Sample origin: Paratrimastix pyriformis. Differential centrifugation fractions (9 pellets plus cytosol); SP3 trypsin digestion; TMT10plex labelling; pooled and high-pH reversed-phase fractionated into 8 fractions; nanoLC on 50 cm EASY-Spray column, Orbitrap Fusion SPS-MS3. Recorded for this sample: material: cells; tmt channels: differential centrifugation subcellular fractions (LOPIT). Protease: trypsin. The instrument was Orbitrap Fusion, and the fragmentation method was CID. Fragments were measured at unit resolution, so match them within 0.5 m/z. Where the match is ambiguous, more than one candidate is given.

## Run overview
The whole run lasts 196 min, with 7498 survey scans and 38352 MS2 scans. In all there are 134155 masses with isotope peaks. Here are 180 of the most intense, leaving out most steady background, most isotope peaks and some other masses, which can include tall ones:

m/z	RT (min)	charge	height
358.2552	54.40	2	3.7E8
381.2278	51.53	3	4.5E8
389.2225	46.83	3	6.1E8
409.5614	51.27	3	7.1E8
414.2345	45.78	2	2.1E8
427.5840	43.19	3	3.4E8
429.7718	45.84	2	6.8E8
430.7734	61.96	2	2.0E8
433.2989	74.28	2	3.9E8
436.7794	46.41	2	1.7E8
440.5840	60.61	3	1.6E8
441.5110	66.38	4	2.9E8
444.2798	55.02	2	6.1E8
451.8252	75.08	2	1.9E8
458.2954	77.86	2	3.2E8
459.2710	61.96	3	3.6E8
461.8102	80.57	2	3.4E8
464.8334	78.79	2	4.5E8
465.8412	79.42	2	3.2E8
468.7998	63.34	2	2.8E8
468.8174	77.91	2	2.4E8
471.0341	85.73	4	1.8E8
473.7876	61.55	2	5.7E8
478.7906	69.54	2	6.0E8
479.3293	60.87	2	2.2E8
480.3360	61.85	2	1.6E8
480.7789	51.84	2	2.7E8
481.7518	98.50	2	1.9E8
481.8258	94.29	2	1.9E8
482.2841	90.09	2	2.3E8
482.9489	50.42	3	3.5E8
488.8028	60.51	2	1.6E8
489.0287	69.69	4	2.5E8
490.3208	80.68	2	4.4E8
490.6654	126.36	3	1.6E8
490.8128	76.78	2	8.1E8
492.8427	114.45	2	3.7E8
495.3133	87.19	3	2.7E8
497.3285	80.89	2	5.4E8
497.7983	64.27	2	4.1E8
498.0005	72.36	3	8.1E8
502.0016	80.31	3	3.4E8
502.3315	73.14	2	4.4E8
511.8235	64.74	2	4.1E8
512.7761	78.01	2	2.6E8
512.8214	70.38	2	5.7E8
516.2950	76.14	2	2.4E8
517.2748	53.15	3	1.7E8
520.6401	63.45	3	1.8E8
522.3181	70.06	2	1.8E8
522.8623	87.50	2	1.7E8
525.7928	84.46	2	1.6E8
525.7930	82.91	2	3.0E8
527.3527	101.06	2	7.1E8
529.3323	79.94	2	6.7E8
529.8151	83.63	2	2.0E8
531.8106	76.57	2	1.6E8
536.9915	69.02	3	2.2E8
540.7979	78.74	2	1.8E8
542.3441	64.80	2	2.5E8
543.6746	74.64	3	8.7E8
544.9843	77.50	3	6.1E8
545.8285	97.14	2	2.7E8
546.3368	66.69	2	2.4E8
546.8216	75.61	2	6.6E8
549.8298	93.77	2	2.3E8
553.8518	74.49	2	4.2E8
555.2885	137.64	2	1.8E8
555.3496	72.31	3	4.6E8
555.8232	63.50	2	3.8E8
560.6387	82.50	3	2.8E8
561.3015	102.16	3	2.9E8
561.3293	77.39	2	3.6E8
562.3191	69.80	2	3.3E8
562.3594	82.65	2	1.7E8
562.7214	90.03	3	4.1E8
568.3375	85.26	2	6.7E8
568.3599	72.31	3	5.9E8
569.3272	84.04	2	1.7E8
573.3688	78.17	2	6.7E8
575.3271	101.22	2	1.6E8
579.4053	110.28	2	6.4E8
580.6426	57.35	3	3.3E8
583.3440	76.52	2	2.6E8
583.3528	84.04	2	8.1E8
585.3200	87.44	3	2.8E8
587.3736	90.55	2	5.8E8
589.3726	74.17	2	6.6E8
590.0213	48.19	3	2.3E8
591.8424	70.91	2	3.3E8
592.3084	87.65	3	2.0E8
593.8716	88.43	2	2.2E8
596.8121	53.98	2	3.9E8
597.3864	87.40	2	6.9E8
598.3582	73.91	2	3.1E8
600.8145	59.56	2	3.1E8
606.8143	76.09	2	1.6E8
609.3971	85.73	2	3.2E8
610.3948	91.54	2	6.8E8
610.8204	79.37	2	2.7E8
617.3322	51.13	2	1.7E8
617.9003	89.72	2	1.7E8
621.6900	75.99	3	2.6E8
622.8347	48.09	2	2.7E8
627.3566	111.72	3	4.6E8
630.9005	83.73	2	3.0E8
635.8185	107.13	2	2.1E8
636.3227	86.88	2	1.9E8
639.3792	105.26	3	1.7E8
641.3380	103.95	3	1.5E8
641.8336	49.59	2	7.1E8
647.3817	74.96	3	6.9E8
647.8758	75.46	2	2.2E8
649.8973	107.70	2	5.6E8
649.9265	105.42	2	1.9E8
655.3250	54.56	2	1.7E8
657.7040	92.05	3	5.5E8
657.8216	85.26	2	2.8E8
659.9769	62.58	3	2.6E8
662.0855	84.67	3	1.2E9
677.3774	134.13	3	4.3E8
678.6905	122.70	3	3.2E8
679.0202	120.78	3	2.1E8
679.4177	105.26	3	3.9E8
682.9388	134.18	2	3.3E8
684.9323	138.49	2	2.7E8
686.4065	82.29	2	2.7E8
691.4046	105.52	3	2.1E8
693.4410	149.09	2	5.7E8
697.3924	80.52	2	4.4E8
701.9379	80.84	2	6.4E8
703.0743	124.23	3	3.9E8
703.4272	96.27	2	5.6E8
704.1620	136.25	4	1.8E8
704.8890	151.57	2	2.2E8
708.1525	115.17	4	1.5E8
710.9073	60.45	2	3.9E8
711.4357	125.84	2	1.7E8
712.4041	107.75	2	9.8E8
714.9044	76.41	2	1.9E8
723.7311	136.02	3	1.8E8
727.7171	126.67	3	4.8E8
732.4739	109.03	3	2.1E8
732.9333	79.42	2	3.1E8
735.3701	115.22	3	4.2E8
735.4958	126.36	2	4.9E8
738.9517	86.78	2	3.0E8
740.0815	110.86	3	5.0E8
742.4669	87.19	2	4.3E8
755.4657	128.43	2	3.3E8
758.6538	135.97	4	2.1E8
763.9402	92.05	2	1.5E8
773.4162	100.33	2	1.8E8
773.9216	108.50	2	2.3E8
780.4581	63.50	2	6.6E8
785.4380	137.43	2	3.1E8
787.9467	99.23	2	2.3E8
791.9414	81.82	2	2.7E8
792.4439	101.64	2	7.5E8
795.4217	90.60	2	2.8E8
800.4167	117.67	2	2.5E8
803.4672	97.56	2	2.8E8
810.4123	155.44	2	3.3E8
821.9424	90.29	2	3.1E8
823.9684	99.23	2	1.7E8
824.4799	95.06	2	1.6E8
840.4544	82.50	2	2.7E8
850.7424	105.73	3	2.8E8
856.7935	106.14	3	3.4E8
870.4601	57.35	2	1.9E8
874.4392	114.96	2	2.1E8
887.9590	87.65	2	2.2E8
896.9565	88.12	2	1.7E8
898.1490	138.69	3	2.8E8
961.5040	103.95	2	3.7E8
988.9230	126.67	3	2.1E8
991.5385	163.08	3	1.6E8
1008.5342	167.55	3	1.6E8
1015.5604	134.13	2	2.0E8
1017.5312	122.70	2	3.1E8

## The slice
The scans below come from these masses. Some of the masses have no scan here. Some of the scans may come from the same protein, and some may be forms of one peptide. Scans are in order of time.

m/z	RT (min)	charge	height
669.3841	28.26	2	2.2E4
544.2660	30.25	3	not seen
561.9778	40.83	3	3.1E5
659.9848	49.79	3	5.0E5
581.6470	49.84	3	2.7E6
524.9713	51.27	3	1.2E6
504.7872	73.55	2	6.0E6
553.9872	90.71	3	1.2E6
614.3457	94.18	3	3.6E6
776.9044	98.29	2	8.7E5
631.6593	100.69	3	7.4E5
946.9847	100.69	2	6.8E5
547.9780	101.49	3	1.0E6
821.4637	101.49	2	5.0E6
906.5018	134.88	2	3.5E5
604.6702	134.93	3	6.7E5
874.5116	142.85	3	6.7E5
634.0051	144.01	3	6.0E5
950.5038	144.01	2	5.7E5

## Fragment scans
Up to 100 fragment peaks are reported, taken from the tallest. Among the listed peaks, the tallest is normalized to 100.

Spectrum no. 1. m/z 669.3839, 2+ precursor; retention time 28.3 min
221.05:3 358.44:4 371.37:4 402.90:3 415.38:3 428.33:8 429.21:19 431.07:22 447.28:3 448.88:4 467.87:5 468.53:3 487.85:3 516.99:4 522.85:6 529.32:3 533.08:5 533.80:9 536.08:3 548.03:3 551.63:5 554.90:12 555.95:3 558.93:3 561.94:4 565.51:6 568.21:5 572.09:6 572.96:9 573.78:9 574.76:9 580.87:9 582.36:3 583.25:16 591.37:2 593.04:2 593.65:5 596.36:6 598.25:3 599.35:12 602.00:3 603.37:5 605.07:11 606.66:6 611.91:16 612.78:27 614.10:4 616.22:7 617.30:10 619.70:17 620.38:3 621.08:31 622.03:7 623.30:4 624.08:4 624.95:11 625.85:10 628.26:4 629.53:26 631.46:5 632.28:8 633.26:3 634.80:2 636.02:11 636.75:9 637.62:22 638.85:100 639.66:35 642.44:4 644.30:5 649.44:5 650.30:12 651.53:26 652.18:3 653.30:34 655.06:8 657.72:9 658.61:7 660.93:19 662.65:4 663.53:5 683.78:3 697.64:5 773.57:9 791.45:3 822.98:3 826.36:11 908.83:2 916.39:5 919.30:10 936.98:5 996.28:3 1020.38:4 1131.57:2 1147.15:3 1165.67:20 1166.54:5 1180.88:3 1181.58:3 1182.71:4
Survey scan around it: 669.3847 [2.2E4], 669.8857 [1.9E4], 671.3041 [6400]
Candidate: unknown

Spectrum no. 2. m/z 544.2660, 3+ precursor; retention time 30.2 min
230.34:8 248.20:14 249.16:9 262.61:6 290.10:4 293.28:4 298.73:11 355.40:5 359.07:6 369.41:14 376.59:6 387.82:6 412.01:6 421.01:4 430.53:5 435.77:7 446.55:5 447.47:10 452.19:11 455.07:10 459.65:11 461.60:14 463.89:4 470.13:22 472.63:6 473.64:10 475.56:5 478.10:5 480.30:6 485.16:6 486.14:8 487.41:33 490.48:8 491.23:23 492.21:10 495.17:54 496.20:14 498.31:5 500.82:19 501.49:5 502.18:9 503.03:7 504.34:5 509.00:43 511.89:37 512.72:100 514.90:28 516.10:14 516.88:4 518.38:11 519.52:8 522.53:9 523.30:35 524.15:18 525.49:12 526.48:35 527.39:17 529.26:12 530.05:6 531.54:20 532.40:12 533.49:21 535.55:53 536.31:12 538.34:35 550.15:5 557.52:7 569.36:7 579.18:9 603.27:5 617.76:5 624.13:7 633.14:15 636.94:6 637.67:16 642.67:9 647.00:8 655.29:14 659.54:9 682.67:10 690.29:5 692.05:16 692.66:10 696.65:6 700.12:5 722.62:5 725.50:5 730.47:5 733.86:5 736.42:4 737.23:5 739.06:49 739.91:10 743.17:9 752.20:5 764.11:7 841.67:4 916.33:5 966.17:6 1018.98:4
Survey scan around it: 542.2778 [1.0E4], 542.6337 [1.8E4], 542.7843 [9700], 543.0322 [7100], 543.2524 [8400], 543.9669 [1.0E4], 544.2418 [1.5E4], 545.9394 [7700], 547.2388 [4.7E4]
Candidate: unassigned

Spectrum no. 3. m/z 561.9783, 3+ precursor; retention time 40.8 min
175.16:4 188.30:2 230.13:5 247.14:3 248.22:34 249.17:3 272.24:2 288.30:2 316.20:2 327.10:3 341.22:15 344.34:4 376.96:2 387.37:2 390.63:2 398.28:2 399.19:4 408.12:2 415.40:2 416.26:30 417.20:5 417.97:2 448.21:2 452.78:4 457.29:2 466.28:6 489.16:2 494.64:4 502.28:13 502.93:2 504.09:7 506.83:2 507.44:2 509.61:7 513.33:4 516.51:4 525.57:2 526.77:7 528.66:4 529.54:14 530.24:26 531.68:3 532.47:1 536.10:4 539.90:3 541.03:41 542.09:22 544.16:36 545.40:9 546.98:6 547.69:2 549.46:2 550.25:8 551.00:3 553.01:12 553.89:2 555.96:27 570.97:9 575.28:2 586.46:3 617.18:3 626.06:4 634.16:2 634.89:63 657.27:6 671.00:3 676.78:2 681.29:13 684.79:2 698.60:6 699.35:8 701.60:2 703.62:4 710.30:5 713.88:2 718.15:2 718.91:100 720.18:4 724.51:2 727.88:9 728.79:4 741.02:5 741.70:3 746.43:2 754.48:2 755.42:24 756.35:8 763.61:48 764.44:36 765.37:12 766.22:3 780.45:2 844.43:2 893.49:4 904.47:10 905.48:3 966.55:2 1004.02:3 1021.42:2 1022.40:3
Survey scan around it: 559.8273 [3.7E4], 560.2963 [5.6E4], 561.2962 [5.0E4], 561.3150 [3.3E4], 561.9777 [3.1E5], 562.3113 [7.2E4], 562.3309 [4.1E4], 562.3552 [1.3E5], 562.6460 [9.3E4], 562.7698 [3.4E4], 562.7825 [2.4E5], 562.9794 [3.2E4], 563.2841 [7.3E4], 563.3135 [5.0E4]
Candidate: [+229.1629]-Q[+0.9840]GQHVTVTSVELR (0.65) or [+229.1629]-QGQ[+0.9840]HVTVTSVELR (0.30)
Positional isomers that this scan does not fully resolve.
From: DNA topoisomerase (PAPYR_3320, A0ABQ8UNE0)
Assigned peaks for the leading candidate:
m/z 175.16: y1
m/z 288.30: y2
m/z 341.22: b4++
m/z 416.26: b2
m/z 452.78: y8++
m/z 502.28: y9++
m/z 541.03: b8++
m/z 544.16: b3
m/z 555.96: precursor-H2O+++
m/z 570.97: y10++
m/z 634.89: y11++
m/z 681.29: b4
m/z 755.42: b12++
m/z 780.45: b5
m/z 904.47: y8
m/z 905.48: y8 isotope

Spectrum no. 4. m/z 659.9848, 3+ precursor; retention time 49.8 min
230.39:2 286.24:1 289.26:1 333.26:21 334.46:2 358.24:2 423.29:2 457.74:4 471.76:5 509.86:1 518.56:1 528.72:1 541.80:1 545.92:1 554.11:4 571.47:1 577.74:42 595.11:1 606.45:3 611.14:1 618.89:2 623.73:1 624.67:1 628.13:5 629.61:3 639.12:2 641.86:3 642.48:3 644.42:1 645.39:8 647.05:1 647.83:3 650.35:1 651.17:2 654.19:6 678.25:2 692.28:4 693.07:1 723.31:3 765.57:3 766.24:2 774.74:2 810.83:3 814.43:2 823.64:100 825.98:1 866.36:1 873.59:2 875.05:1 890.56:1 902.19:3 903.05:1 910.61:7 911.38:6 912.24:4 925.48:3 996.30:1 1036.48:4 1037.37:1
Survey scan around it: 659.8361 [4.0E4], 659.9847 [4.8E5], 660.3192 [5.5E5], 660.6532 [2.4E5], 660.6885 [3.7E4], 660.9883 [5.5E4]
Candidate: [+229.1629]-QGRPC[+57.0215]NPDTGAFDTGR (0.99)
From: Maltase 1 (PAPYR_929, A0ABQ8UY51)
Assigned peaks:
m/z 333.26: y3
m/z 471.76: b6++
m/z 577.74: b8++
m/z 654.19: precursor-H2O+++
m/z 692.28: b11++
m/z 723.31: y7
m/z 810.83: y15++
m/z 823.64: b13++
m/z 925.48: b6-NH3
m/z 1036.48: y10
m/z 1037.37: y10 isotope

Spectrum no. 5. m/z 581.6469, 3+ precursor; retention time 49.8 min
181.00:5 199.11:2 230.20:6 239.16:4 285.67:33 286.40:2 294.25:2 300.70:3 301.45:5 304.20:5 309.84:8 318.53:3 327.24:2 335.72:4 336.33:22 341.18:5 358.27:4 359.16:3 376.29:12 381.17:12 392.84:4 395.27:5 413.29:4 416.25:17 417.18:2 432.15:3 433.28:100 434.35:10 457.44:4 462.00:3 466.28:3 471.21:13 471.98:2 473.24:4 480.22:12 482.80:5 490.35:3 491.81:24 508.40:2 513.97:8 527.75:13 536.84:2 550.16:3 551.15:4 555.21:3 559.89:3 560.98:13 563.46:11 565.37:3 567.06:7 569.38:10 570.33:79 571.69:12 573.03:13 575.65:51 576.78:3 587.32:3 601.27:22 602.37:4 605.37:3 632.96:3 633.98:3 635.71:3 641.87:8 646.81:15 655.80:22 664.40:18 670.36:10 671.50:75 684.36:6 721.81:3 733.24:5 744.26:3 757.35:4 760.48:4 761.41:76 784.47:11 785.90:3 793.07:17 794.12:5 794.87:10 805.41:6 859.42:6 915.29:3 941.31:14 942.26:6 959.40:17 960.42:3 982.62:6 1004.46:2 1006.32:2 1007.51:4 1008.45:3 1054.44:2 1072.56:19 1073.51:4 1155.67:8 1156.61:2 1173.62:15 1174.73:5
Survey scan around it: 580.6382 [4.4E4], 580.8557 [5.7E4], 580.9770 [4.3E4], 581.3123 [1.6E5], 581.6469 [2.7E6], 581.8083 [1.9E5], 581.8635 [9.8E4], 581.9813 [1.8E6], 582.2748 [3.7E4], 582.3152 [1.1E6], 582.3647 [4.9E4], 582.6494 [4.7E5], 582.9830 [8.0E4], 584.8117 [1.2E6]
Candidate: [+229.1629]-ADGQC[+57.0215]PTITHGK[+229.1629] (0.99)
From: Maltase 1 (PAPYR_929, A0ABQ8UY51)
Assigned peaks:
m/z 285.67: y3++
m/z 336.33: y4++
m/z 358.27: y1-H2O
m/z 376.29: y1
m/z 416.25: b2
m/z 417.18: b2 isotope
m/z 433.28: y2
m/z 434.35: y2 isotope
m/z 471.21: b7-H2O++
m/z 473.24: b3
m/z 480.22: b7++
m/z 491.81: y7++
m/z 527.75: b8-H2O++
m/z 570.33: y3
m/z 571.69: y8++
m/z 575.65: precursor-H2O+++
m/z 587.32: b9++
m/z 601.27: b4
m/z 602.37: b4 isotope
m/z 646.81: b10-H2O++
m/z 655.80: b10++
m/z 664.40: y10++
m/z 671.50: y4
m/z 684.36: b11++
m/z 761.41: b5
m/z 784.47: y5
m/z 959.40: b7
m/z 960.42: b7 isotope
m/z 982.62: y7
m/z 1072.56: b8
m/z 1073.51: b8 isotope
m/z 1173.62: b9
m/z 1174.73: b9 isotope

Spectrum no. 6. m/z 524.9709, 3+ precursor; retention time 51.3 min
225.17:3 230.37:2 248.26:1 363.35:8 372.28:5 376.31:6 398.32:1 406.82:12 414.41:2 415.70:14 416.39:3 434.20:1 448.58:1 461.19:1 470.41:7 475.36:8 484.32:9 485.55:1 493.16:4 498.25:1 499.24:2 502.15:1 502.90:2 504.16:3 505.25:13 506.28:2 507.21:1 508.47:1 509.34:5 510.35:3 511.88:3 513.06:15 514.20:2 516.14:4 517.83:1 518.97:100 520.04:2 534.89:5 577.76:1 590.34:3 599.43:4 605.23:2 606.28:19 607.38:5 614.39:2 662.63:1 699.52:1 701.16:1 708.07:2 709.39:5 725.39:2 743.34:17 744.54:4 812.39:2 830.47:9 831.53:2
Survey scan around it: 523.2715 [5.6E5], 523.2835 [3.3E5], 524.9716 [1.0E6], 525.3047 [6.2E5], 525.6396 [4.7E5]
Candidate: [+229.1629]-AIVTESHTEK[+229.1629] (0.99)
From: TBCC domain-containing protein 1 (PAPYR_1300, A0ABQ8UVI7)
Assigned peaks:
m/z 376.31: y1
m/z 406.82: b6-H2O++ or y5-H2O++
m/z 415.70: y5++ or b6++
m/z 484.32: b7++
m/z 505.25: y2
m/z 506.28: y2 isotope
m/z 518.97: precursor-H2O+++
m/z 534.89: b8++
m/z 590.34: b9-H2O++
m/z 599.43: b9++
m/z 606.28: y3
m/z 607.38: y3 isotope
m/z 743.34: y4 or b5
m/z 830.47: y5 or b6

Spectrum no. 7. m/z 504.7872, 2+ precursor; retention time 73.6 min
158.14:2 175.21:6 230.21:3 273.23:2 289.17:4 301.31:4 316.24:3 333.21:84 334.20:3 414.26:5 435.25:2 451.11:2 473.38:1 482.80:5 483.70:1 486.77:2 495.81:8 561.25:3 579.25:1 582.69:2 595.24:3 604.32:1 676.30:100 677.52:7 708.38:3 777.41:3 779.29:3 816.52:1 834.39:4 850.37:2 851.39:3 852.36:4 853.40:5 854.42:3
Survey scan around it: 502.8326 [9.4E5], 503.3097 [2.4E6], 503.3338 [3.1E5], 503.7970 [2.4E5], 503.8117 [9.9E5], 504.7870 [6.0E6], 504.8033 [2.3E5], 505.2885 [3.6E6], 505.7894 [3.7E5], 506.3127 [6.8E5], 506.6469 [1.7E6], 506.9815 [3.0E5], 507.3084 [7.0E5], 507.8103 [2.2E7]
Candidate: [+229.1629]-AIFDTGR (0.90)
From: Flavin reductase (PAPYR_4552, A0ABQ8UP58)
Assigned peaks:
m/z 158.14: y1-NH3
m/z 175.21: y1
m/z 273.23: a1
m/z 301.31: b1
m/z 333.21: y3
m/z 414.26: b2
m/z 495.81: precursor-H2O++
m/z 561.25: b3
m/z 595.24: y5
m/z 676.30: b4
m/z 708.38: y6
m/z 777.41: b5
m/z 834.39: b6

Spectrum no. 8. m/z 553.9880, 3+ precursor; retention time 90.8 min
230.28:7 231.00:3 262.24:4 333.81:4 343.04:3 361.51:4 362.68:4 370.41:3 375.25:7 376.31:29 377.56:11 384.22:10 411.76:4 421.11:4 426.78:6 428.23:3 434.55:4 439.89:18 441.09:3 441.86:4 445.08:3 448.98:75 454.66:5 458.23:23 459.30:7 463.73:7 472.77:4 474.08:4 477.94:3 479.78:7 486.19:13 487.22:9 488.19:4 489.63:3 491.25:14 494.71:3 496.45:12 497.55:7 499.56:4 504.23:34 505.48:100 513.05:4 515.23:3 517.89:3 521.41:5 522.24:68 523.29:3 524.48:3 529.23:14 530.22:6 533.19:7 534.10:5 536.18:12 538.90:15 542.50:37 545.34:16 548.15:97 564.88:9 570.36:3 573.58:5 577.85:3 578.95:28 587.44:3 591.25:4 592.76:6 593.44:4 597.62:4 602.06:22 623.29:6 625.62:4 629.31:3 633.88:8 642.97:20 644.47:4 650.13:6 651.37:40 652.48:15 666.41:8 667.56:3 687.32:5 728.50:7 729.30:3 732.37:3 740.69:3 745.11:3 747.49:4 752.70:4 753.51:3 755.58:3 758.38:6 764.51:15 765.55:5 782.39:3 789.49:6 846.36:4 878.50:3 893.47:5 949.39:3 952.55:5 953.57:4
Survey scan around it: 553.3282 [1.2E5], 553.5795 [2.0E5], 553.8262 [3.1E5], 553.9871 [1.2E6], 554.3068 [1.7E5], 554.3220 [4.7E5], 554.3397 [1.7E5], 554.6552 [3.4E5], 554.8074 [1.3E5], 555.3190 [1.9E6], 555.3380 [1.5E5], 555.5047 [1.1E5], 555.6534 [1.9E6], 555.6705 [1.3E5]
Candidate: [+229.1629]-LDAHTELFQK[+229.1629] (0.99)
From: Exocyst complex component Sec3 PIP2-binding N-terminal domain-containing protein (PAPYR_2571, A0ABQ8US07)
Assigned peaks:
m/z 376.31: y1
m/z 384.22: b5++
m/z 439.89: b6-H2O++ or y9+++
m/z 448.98: b6++
m/z 458.23: b2
m/z 459.30: b2 isotope
m/z 486.19: y2-H2O
m/z 496.45: b7-H2O++
m/z 504.23: y2
m/z 505.48: b7++
m/z 529.23: b3
m/z 530.22: b3 isotope
m/z 548.15: precursor-H2O+++
m/z 578.95: b8++
m/z 602.06: y8++
m/z 642.97: b9++
m/z 651.37: y3
m/z 652.48: y3 isotope
m/z 666.41: b4
m/z 667.56: b4 isotope
m/z 764.51: y4
m/z 765.55: y4 isotope
m/z 893.47: y5

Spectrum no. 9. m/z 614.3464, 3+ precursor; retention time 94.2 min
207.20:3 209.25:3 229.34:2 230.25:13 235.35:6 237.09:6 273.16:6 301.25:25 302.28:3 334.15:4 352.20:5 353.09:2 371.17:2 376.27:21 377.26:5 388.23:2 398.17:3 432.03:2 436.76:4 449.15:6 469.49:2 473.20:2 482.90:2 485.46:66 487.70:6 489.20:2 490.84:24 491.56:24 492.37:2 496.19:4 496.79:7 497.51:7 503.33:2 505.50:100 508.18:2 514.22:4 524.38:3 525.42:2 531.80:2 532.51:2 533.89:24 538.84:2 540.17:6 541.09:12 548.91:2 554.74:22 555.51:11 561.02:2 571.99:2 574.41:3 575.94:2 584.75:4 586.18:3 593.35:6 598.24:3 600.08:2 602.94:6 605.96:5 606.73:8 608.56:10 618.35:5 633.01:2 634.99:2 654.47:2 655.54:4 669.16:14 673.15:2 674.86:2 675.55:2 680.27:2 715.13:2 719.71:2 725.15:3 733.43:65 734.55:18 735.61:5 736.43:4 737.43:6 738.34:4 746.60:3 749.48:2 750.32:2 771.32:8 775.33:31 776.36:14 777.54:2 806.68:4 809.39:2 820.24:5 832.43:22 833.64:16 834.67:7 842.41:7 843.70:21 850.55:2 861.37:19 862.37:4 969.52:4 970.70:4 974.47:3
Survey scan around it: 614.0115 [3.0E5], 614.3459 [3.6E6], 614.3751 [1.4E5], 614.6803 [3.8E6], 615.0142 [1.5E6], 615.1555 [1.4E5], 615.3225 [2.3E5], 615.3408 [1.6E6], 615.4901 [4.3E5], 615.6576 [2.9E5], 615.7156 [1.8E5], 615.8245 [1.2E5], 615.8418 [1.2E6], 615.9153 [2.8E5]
Candidate: [+229.1629]-APVDYPHVDLEK[+229.1629] (0.99)
From: Flavin reductase (PAPYR_4552, A0ABQ8UP58)
Assigned peaks:
m/z 301.25: b1
m/z 376.27: y1
m/z 377.26: y1 isotope
m/z 398.17: b2
m/z 485.46: y6++
m/z 505.50: b7++ or y2
m/z 533.89: y7++
m/z 554.74: b8++
m/z 608.56: precursor-H2O+++
m/z 618.35: y3
m/z 669.16: b10++
m/z 733.43: y4
m/z 734.55: y4 isotope
m/z 771.32: y11++
m/z 775.33: b5
m/z 776.36: b5 isotope
m/z 832.43: y5
m/z 969.52: y6

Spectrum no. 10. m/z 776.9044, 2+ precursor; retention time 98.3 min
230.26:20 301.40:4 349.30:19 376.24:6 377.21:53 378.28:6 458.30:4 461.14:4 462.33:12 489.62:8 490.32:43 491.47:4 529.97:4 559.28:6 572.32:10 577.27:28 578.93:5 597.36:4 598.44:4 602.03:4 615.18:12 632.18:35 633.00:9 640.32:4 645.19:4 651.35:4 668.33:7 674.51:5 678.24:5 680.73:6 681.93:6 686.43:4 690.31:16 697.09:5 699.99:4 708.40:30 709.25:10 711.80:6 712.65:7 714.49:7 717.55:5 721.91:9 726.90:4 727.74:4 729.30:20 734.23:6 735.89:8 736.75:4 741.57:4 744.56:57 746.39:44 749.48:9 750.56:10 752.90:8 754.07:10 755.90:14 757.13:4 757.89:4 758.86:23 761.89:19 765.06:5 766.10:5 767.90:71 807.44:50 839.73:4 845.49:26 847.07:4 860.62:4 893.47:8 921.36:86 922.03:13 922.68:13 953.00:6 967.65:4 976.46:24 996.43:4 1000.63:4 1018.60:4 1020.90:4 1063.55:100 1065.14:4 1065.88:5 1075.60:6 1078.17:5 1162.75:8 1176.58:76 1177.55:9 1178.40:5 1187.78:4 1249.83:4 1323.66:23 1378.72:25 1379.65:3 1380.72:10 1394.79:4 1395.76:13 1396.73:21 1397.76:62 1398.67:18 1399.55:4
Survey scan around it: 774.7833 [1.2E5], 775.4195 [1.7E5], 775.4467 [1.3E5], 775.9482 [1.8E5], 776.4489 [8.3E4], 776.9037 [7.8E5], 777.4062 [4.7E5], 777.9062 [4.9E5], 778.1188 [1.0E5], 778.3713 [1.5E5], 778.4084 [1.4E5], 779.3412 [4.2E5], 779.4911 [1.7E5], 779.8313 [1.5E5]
Candidate: [+229.1629]-FISMVNPGSSER (0.99)
From: Exocyst complex component Sec3 PIP2-binding N-terminal domain-containing protein (PAPYR_2571, A0ABQ8US07)
Assigned peaks:
m/z 349.30: a1
m/z 377.21: b1
m/z 378.28: b1 isotope
m/z 462.33: a2
m/z 490.32: b2
m/z 491.47: b2 isotope
m/z 559.28: b3-H2O
m/z 577.27: b3
m/z 615.18: y6-NH3
m/z 632.18: y6
m/z 633.00: y6 isotope
m/z 690.31: b4-H2O
m/z 708.40: b4
m/z 709.25: b4 isotope
m/z 729.30: y7-NH3
m/z 746.39: y7
m/z 767.90: precursor-H2O++
m/z 807.44: b5
m/z 845.49: y8
m/z 893.47: a6
m/z 976.46: y9
m/z 1000.63: b7-H2O
m/z 1018.60: b7
m/z 1063.55: y10
m/z 1075.60: b8
m/z 1162.75: b9
m/z 1176.58: y11
m/z 1177.55: y11 isotope
m/z 1378.72: b11
m/z 1379.65: b11 isotope

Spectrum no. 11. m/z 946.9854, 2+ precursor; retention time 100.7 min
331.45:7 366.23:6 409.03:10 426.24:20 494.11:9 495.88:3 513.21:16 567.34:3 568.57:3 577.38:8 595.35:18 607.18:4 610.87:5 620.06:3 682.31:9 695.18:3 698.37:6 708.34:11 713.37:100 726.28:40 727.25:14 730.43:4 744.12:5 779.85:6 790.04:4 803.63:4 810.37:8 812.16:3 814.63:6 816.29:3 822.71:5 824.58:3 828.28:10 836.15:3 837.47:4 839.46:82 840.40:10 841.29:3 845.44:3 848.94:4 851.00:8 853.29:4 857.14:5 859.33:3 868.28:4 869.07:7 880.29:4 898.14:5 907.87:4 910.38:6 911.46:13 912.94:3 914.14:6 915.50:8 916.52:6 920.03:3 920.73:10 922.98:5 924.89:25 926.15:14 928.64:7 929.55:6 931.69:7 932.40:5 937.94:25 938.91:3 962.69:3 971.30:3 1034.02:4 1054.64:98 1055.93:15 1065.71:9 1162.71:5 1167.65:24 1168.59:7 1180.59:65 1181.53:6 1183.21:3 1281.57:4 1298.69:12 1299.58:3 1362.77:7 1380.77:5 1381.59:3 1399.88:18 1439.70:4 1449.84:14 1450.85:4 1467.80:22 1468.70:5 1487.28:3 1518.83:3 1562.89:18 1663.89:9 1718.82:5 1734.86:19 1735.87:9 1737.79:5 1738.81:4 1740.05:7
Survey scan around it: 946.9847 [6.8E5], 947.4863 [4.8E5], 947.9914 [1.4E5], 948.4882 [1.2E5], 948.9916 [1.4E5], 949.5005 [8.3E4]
Candidate: [+229.1629]-TYTMLPEDTVSPPGR (0.99)
From: Maltase 1 (PAPYR_929, A0ABQ8UY51)
Assigned peaks:
m/z 426.24: y4
m/z 494.11: b2
m/z 513.21: y5
m/z 567.34: a3
m/z 577.38: b3-H2O
m/z 595.35: b3
m/z 698.37: a4
m/z 708.34: b4-H2O
m/z 713.37: y7
m/z 726.28: b4
m/z 727.25: b4 isotope
m/z 810.37: y8-H2O
m/z 828.28: y8
m/z 839.46: b5
m/z 840.40: b5 isotope
m/z 937.94: precursor-H2O++
m/z 1054.64: y10
m/z 1065.71: b7
m/z 1162.71: b8-H2O
m/z 1167.65: y11
m/z 1168.59: y11 isotope
m/z 1180.59: b8
m/z 1181.53: b8 isotope
m/z 1298.69: y12
m/z 1299.58: y12 isotope
m/z 1362.77: b10-H2O
m/z 1380.77: b10
m/z 1399.88: y13
m/z 1439.70: a11
m/z 1449.84: b11-H2O
m/z 1450.85: b11-H2O isotope
m/z 1467.80: b11
m/z 1468.70: b11 isotope
m/z 1562.89: y14
m/z 1718.82: b14

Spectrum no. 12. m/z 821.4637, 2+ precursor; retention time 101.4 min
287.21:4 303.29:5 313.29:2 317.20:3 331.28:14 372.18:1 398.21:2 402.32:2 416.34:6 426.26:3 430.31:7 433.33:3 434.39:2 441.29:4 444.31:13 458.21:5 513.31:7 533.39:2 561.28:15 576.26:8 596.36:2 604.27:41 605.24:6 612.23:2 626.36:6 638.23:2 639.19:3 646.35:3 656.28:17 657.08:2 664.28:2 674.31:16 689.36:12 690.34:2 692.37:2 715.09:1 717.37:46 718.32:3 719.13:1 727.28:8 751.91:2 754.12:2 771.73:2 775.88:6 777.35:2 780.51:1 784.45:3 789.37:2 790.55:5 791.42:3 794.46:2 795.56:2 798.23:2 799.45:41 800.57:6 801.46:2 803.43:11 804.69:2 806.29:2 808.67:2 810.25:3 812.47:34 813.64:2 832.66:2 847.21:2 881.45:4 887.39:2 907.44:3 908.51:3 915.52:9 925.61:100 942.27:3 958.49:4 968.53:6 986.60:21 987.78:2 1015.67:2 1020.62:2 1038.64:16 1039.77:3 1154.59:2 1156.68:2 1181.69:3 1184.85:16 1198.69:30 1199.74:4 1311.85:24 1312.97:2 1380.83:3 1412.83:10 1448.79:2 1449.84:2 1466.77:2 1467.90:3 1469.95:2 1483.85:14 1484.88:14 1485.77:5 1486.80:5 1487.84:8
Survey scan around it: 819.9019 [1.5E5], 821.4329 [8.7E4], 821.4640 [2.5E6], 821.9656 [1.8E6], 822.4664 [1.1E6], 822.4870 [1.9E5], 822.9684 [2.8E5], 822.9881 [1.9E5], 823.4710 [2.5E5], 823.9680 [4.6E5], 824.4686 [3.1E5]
Candidate: [+229.1629]-TIC[+57.0215]LPTAPTPVSR (0.99)
From: Uncharacterized protein (PAPYR_3431, A0ABQ8UPL8)
Assigned peaks:
m/z 303.29: a1
m/z 331.28: b1
m/z 416.34: a2
m/z 426.26: b2-H2O
m/z 441.29: y4-NH3
m/z 444.31: b2
m/z 458.21: y4
m/z 576.26: a3
m/z 604.27: b3
m/z 605.24: b3 isotope
m/z 656.28: y6
m/z 657.08: y6 isotope
m/z 689.36: a4
m/z 717.37: b4
m/z 718.32: b4 isotope
m/z 727.28: y7
m/z 812.47: precursor-H2O++
m/z 907.44: y9-H2O
m/z 915.52: b6
m/z 925.61: y9
m/z 968.53: b7-H2O
m/z 986.60: b7
m/z 987.78: b7 isotope
m/z 1020.62: y10-H2O
m/z 1038.64: y10
m/z 1039.77: y10 isotope
m/z 1181.69: y11-NH3
m/z 1184.85: b9
m/z 1198.69: y11
m/z 1199.74: y11 isotope
m/z 1311.85: y12
m/z 1312.97: y12 isotope
m/z 1380.83: b11
m/z 1467.90: b12

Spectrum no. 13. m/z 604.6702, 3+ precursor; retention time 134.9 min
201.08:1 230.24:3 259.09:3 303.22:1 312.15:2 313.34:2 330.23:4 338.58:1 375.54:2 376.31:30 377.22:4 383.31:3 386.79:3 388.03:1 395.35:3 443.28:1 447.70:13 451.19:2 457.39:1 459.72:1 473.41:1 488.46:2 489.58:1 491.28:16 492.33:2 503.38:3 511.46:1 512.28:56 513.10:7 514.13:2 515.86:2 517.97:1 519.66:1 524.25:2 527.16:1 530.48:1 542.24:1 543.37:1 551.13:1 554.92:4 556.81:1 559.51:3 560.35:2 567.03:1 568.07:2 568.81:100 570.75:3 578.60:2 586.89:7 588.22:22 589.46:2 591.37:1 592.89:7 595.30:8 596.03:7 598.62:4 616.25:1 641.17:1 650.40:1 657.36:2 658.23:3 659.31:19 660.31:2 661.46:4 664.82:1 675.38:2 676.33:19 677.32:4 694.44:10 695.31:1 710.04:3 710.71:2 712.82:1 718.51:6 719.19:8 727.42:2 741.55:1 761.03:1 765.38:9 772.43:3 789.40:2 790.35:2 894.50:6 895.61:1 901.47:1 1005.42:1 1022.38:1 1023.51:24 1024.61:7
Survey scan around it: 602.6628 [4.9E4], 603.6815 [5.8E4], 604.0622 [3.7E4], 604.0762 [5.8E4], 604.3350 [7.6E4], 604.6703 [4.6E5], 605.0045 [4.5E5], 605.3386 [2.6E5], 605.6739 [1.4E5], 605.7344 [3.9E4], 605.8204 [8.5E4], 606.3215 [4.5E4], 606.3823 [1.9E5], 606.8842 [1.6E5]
Candidate: [+229.1629]-FAFVAEELANDK[+229.1629] (0.99)
From: Exocyst complex component Sec3 PIP2-binding N-terminal domain-containing protein (PAPYR_2571, A0ABQ8US07)
Assigned peaks:
m/z 376.31: y1
m/z 395.35: y5++
m/z 447.70: b6++
m/z 491.28: y2
m/z 492.33: y2 isotope
m/z 503.38: b7-H2O++
m/z 512.28: b7++
m/z 568.81: b8++
m/z 588.22: y3-NH3
m/z 595.30: b3
m/z 659.31: y4-NH3
m/z 660.31: y4-NH3 isotope
m/z 661.46: b10++
m/z 676.33: y4
m/z 677.32: y4 isotope
m/z 694.44: b4
m/z 695.31: b4 isotope
m/z 718.51: y11++
m/z 765.38: b5
m/z 772.43: y5-NH3
m/z 789.40: y5
m/z 894.50: b6
m/z 895.61: b6 isotope
m/z 1023.51: b7
m/z 1024.61: b7 isotope

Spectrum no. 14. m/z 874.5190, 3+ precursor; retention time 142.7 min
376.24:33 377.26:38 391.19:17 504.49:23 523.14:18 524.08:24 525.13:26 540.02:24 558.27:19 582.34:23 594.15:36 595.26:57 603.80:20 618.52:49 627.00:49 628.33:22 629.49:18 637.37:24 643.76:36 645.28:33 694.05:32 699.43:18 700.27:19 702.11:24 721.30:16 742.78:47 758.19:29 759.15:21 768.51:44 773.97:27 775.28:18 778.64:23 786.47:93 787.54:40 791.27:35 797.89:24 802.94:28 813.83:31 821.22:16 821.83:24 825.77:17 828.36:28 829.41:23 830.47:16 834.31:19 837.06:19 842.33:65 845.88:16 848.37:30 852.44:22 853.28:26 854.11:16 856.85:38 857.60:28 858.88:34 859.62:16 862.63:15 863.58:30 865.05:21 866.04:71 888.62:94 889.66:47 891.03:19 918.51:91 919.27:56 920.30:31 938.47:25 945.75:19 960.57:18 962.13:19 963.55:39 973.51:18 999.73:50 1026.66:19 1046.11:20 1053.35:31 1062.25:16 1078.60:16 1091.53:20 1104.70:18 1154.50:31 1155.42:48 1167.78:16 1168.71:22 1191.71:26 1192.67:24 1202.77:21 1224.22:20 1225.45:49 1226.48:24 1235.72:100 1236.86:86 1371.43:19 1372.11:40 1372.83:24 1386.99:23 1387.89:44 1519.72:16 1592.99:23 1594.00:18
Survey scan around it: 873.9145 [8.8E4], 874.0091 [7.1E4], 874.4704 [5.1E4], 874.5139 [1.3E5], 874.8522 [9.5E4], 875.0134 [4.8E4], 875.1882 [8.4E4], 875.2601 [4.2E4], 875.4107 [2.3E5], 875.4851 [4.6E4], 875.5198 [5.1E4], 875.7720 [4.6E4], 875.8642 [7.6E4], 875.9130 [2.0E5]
Candidate: [+229.1629]-EGVLASPPPPVLPLHPLGYGLLR (0.85)
From: DENN domain-containing protein 4 (PAPYR_8613, A0ABQ8UFZ1)
Assigned peaks:
m/z 618.52: y11++
m/z 628.33: b4
m/z 637.37: b11++
m/z 694.05: b12++
m/z 699.43: b5
m/z 742.78: b13++
m/z 786.47: b6
m/z 787.54: b6 isotope
m/z 791.27: y7
m/z 821.83: y15++
m/z 888.62: y8
m/z 889.66: y8 isotope
m/z 918.51: y17++
m/z 962.13: y18++
m/z 1167.78: b21++
m/z 1224.22: b22++
m/z 1235.72: y11
m/z 1236.86: y11 isotope
m/z 1386.99: b12

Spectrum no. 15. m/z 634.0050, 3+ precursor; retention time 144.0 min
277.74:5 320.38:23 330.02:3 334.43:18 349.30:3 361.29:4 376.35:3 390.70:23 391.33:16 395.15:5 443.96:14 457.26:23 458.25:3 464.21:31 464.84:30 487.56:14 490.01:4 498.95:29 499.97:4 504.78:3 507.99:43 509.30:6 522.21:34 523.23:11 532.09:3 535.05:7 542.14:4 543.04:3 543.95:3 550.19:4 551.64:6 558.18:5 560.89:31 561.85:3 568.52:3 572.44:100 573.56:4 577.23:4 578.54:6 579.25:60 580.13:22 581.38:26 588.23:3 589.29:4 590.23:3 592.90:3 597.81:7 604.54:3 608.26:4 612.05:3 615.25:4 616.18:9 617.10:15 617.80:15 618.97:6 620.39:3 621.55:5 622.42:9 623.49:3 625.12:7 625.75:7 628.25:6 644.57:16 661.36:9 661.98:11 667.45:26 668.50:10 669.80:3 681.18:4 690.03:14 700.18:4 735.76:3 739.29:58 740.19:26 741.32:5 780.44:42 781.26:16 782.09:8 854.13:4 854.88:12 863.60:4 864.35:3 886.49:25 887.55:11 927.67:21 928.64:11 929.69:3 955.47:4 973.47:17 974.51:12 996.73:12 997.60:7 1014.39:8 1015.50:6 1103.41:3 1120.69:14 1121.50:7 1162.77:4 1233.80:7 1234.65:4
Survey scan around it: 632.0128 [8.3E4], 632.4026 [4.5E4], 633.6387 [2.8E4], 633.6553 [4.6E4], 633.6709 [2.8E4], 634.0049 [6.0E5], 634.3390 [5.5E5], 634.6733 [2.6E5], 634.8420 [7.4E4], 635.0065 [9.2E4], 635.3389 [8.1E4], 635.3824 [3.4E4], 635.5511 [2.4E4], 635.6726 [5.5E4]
Candidate: [+229.1629]-LNPILFSFC[+57.0215]GPSYR (0.99)
From: Flavin reductase (PAPYR_4552, A0ABQ8UP58)
Assigned peaks:
m/z 390.70: b5++
m/z 443.96: y7++
m/z 457.26: b2
m/z 458.25: b2 isotope
m/z 464.21: b6++
m/z 487.56: y8++
m/z 498.95: b7-H2O++
m/z 507.99: b7++
m/z 522.21: y4
m/z 523.23: y4 isotope
m/z 560.89: y9++
m/z 572.44: b8-H2O++
m/z 579.25: y5
m/z 580.13: y5 isotope
m/z 581.38: b8++
m/z 617.10: y10++
m/z 661.36: b9++
m/z 667.45: b4
m/z 668.50: b4 isotope
m/z 690.03: b10++
m/z 739.29: y6
m/z 740.19: y6 isotope
m/z 780.44: b5
m/z 781.26: b5 isotope
m/z 886.49: y7
m/z 887.55: y7 isotope
m/z 927.67: b6
m/z 928.64: b6 isotope
m/z 973.47: y8
m/z 974.51: y8 isotope

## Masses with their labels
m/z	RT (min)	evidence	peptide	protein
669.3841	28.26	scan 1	unknown	-
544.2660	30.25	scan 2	unknown	-
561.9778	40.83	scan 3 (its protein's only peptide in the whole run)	[+229.1629]-Q[+0.9840]GQHVTVTSVELR (site uncertain)	DNA topoisomerase (A0ABQ8UNE0) (rests on one peptide)
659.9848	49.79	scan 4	[+229.1629]-QGRPC[+57.0215]NPDTGAFDTGR	Maltase 1 (A0ABQ8UY51)
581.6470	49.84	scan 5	[+229.1629]-ADGQC[+57.0215]PTITHGK[+229.1629]	Maltase 1 (A0ABQ8UY51)
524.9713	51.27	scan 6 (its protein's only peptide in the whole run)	[+229.1629]-AIVTESHTEK[+229.1629]	TBCC domain-containing protein 1 (A0ABQ8UVI7) (rests on one peptide)
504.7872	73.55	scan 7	[+229.1629]-AIFDTGR	Flavin reductase (A0ABQ8UP58)
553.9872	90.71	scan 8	[+229.1629]-LDAHTELFQK[+229.1629]	Exocyst complex component Sec3 PIP2-binding N-terminal domain-containing protein (A0ABQ8US07)
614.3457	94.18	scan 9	[+229.1629]-APVDYPHVDLEK[+229.1629]	Flavin reductase (A0ABQ8UP58)
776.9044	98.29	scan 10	[+229.1629]-FISMVNPGSSER	Exocyst complex component Sec3 PIP2-binding N-terminal domain-containing protein (A0ABQ8US07)
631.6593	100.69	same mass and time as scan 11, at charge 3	[+229.1629]-TYTMLPEDTVSPPGR	Maltase 1 (A0ABQ8UY51)
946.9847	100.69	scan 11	[+229.1629]-TYTMLPEDTVSPPGR	Maltase 1 (A0ABQ8UY51)
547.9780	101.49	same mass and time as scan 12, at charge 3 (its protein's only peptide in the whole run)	[+229.1629]-TIC[+57.0215]LPTAPTPVSR	Uncharacterized protein (A0ABQ8UPL8) (rests on one peptide)
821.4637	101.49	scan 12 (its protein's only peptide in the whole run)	[+229.1629]-TIC[+57.0215]LPTAPTPVSR	Uncharacterized protein (A0ABQ8UPL8) (rests on one peptide)
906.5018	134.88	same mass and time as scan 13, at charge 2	[+229.1629]-FAFVAEELANDK[+229.1629]	Exocyst complex component Sec3 PIP2-binding N-terminal domain-containing protein (A0ABQ8US07)
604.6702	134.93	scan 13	[+229.1629]-FAFVAEELANDK[+229.1629]	Exocyst complex component Sec3 PIP2-binding N-terminal domain-containing protein (A0ABQ8US07)
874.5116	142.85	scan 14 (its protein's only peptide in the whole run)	[+229.1629]-EGVLASPPPPVLPLHPLGYGLLR	DENN domain-containing protein 4 (A0ABQ8UFZ1) (rests on one peptide)
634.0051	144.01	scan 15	[+229.1629]-LNPILFSFC[+57.0215]GPSYR	Flavin reductase (A0ABQ8UP58)
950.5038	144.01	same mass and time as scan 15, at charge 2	[+229.1629]-LNPILFSFC[+57.0215]GPSYR	Flavin reductase (A0ABQ8UP58)

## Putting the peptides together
- Scans 4, 5 and 11: 3 peptides of Maltase 1 (PAPYR_929, A0ABQ8UY51). These scans cover residues 485-499 and 693-720 of its 1672 residues.
- Scans 7, 9 and 15: 3 peptides of Flavin reductase (PAPYR_4552, A0ABQ8UP58). These scans cover residues 218-231, 278-289 and 313-319 of its 342 residues.
- Scans 8, 10 and 13: 3 peptides of Exocyst complex component Sec3 PIP2-binding N-terminal domain-containing protein (PAPYR_2571, A0ABQ8US07). These scans cover residues 46-57, 399-410 and 421-430 of its 540 residues.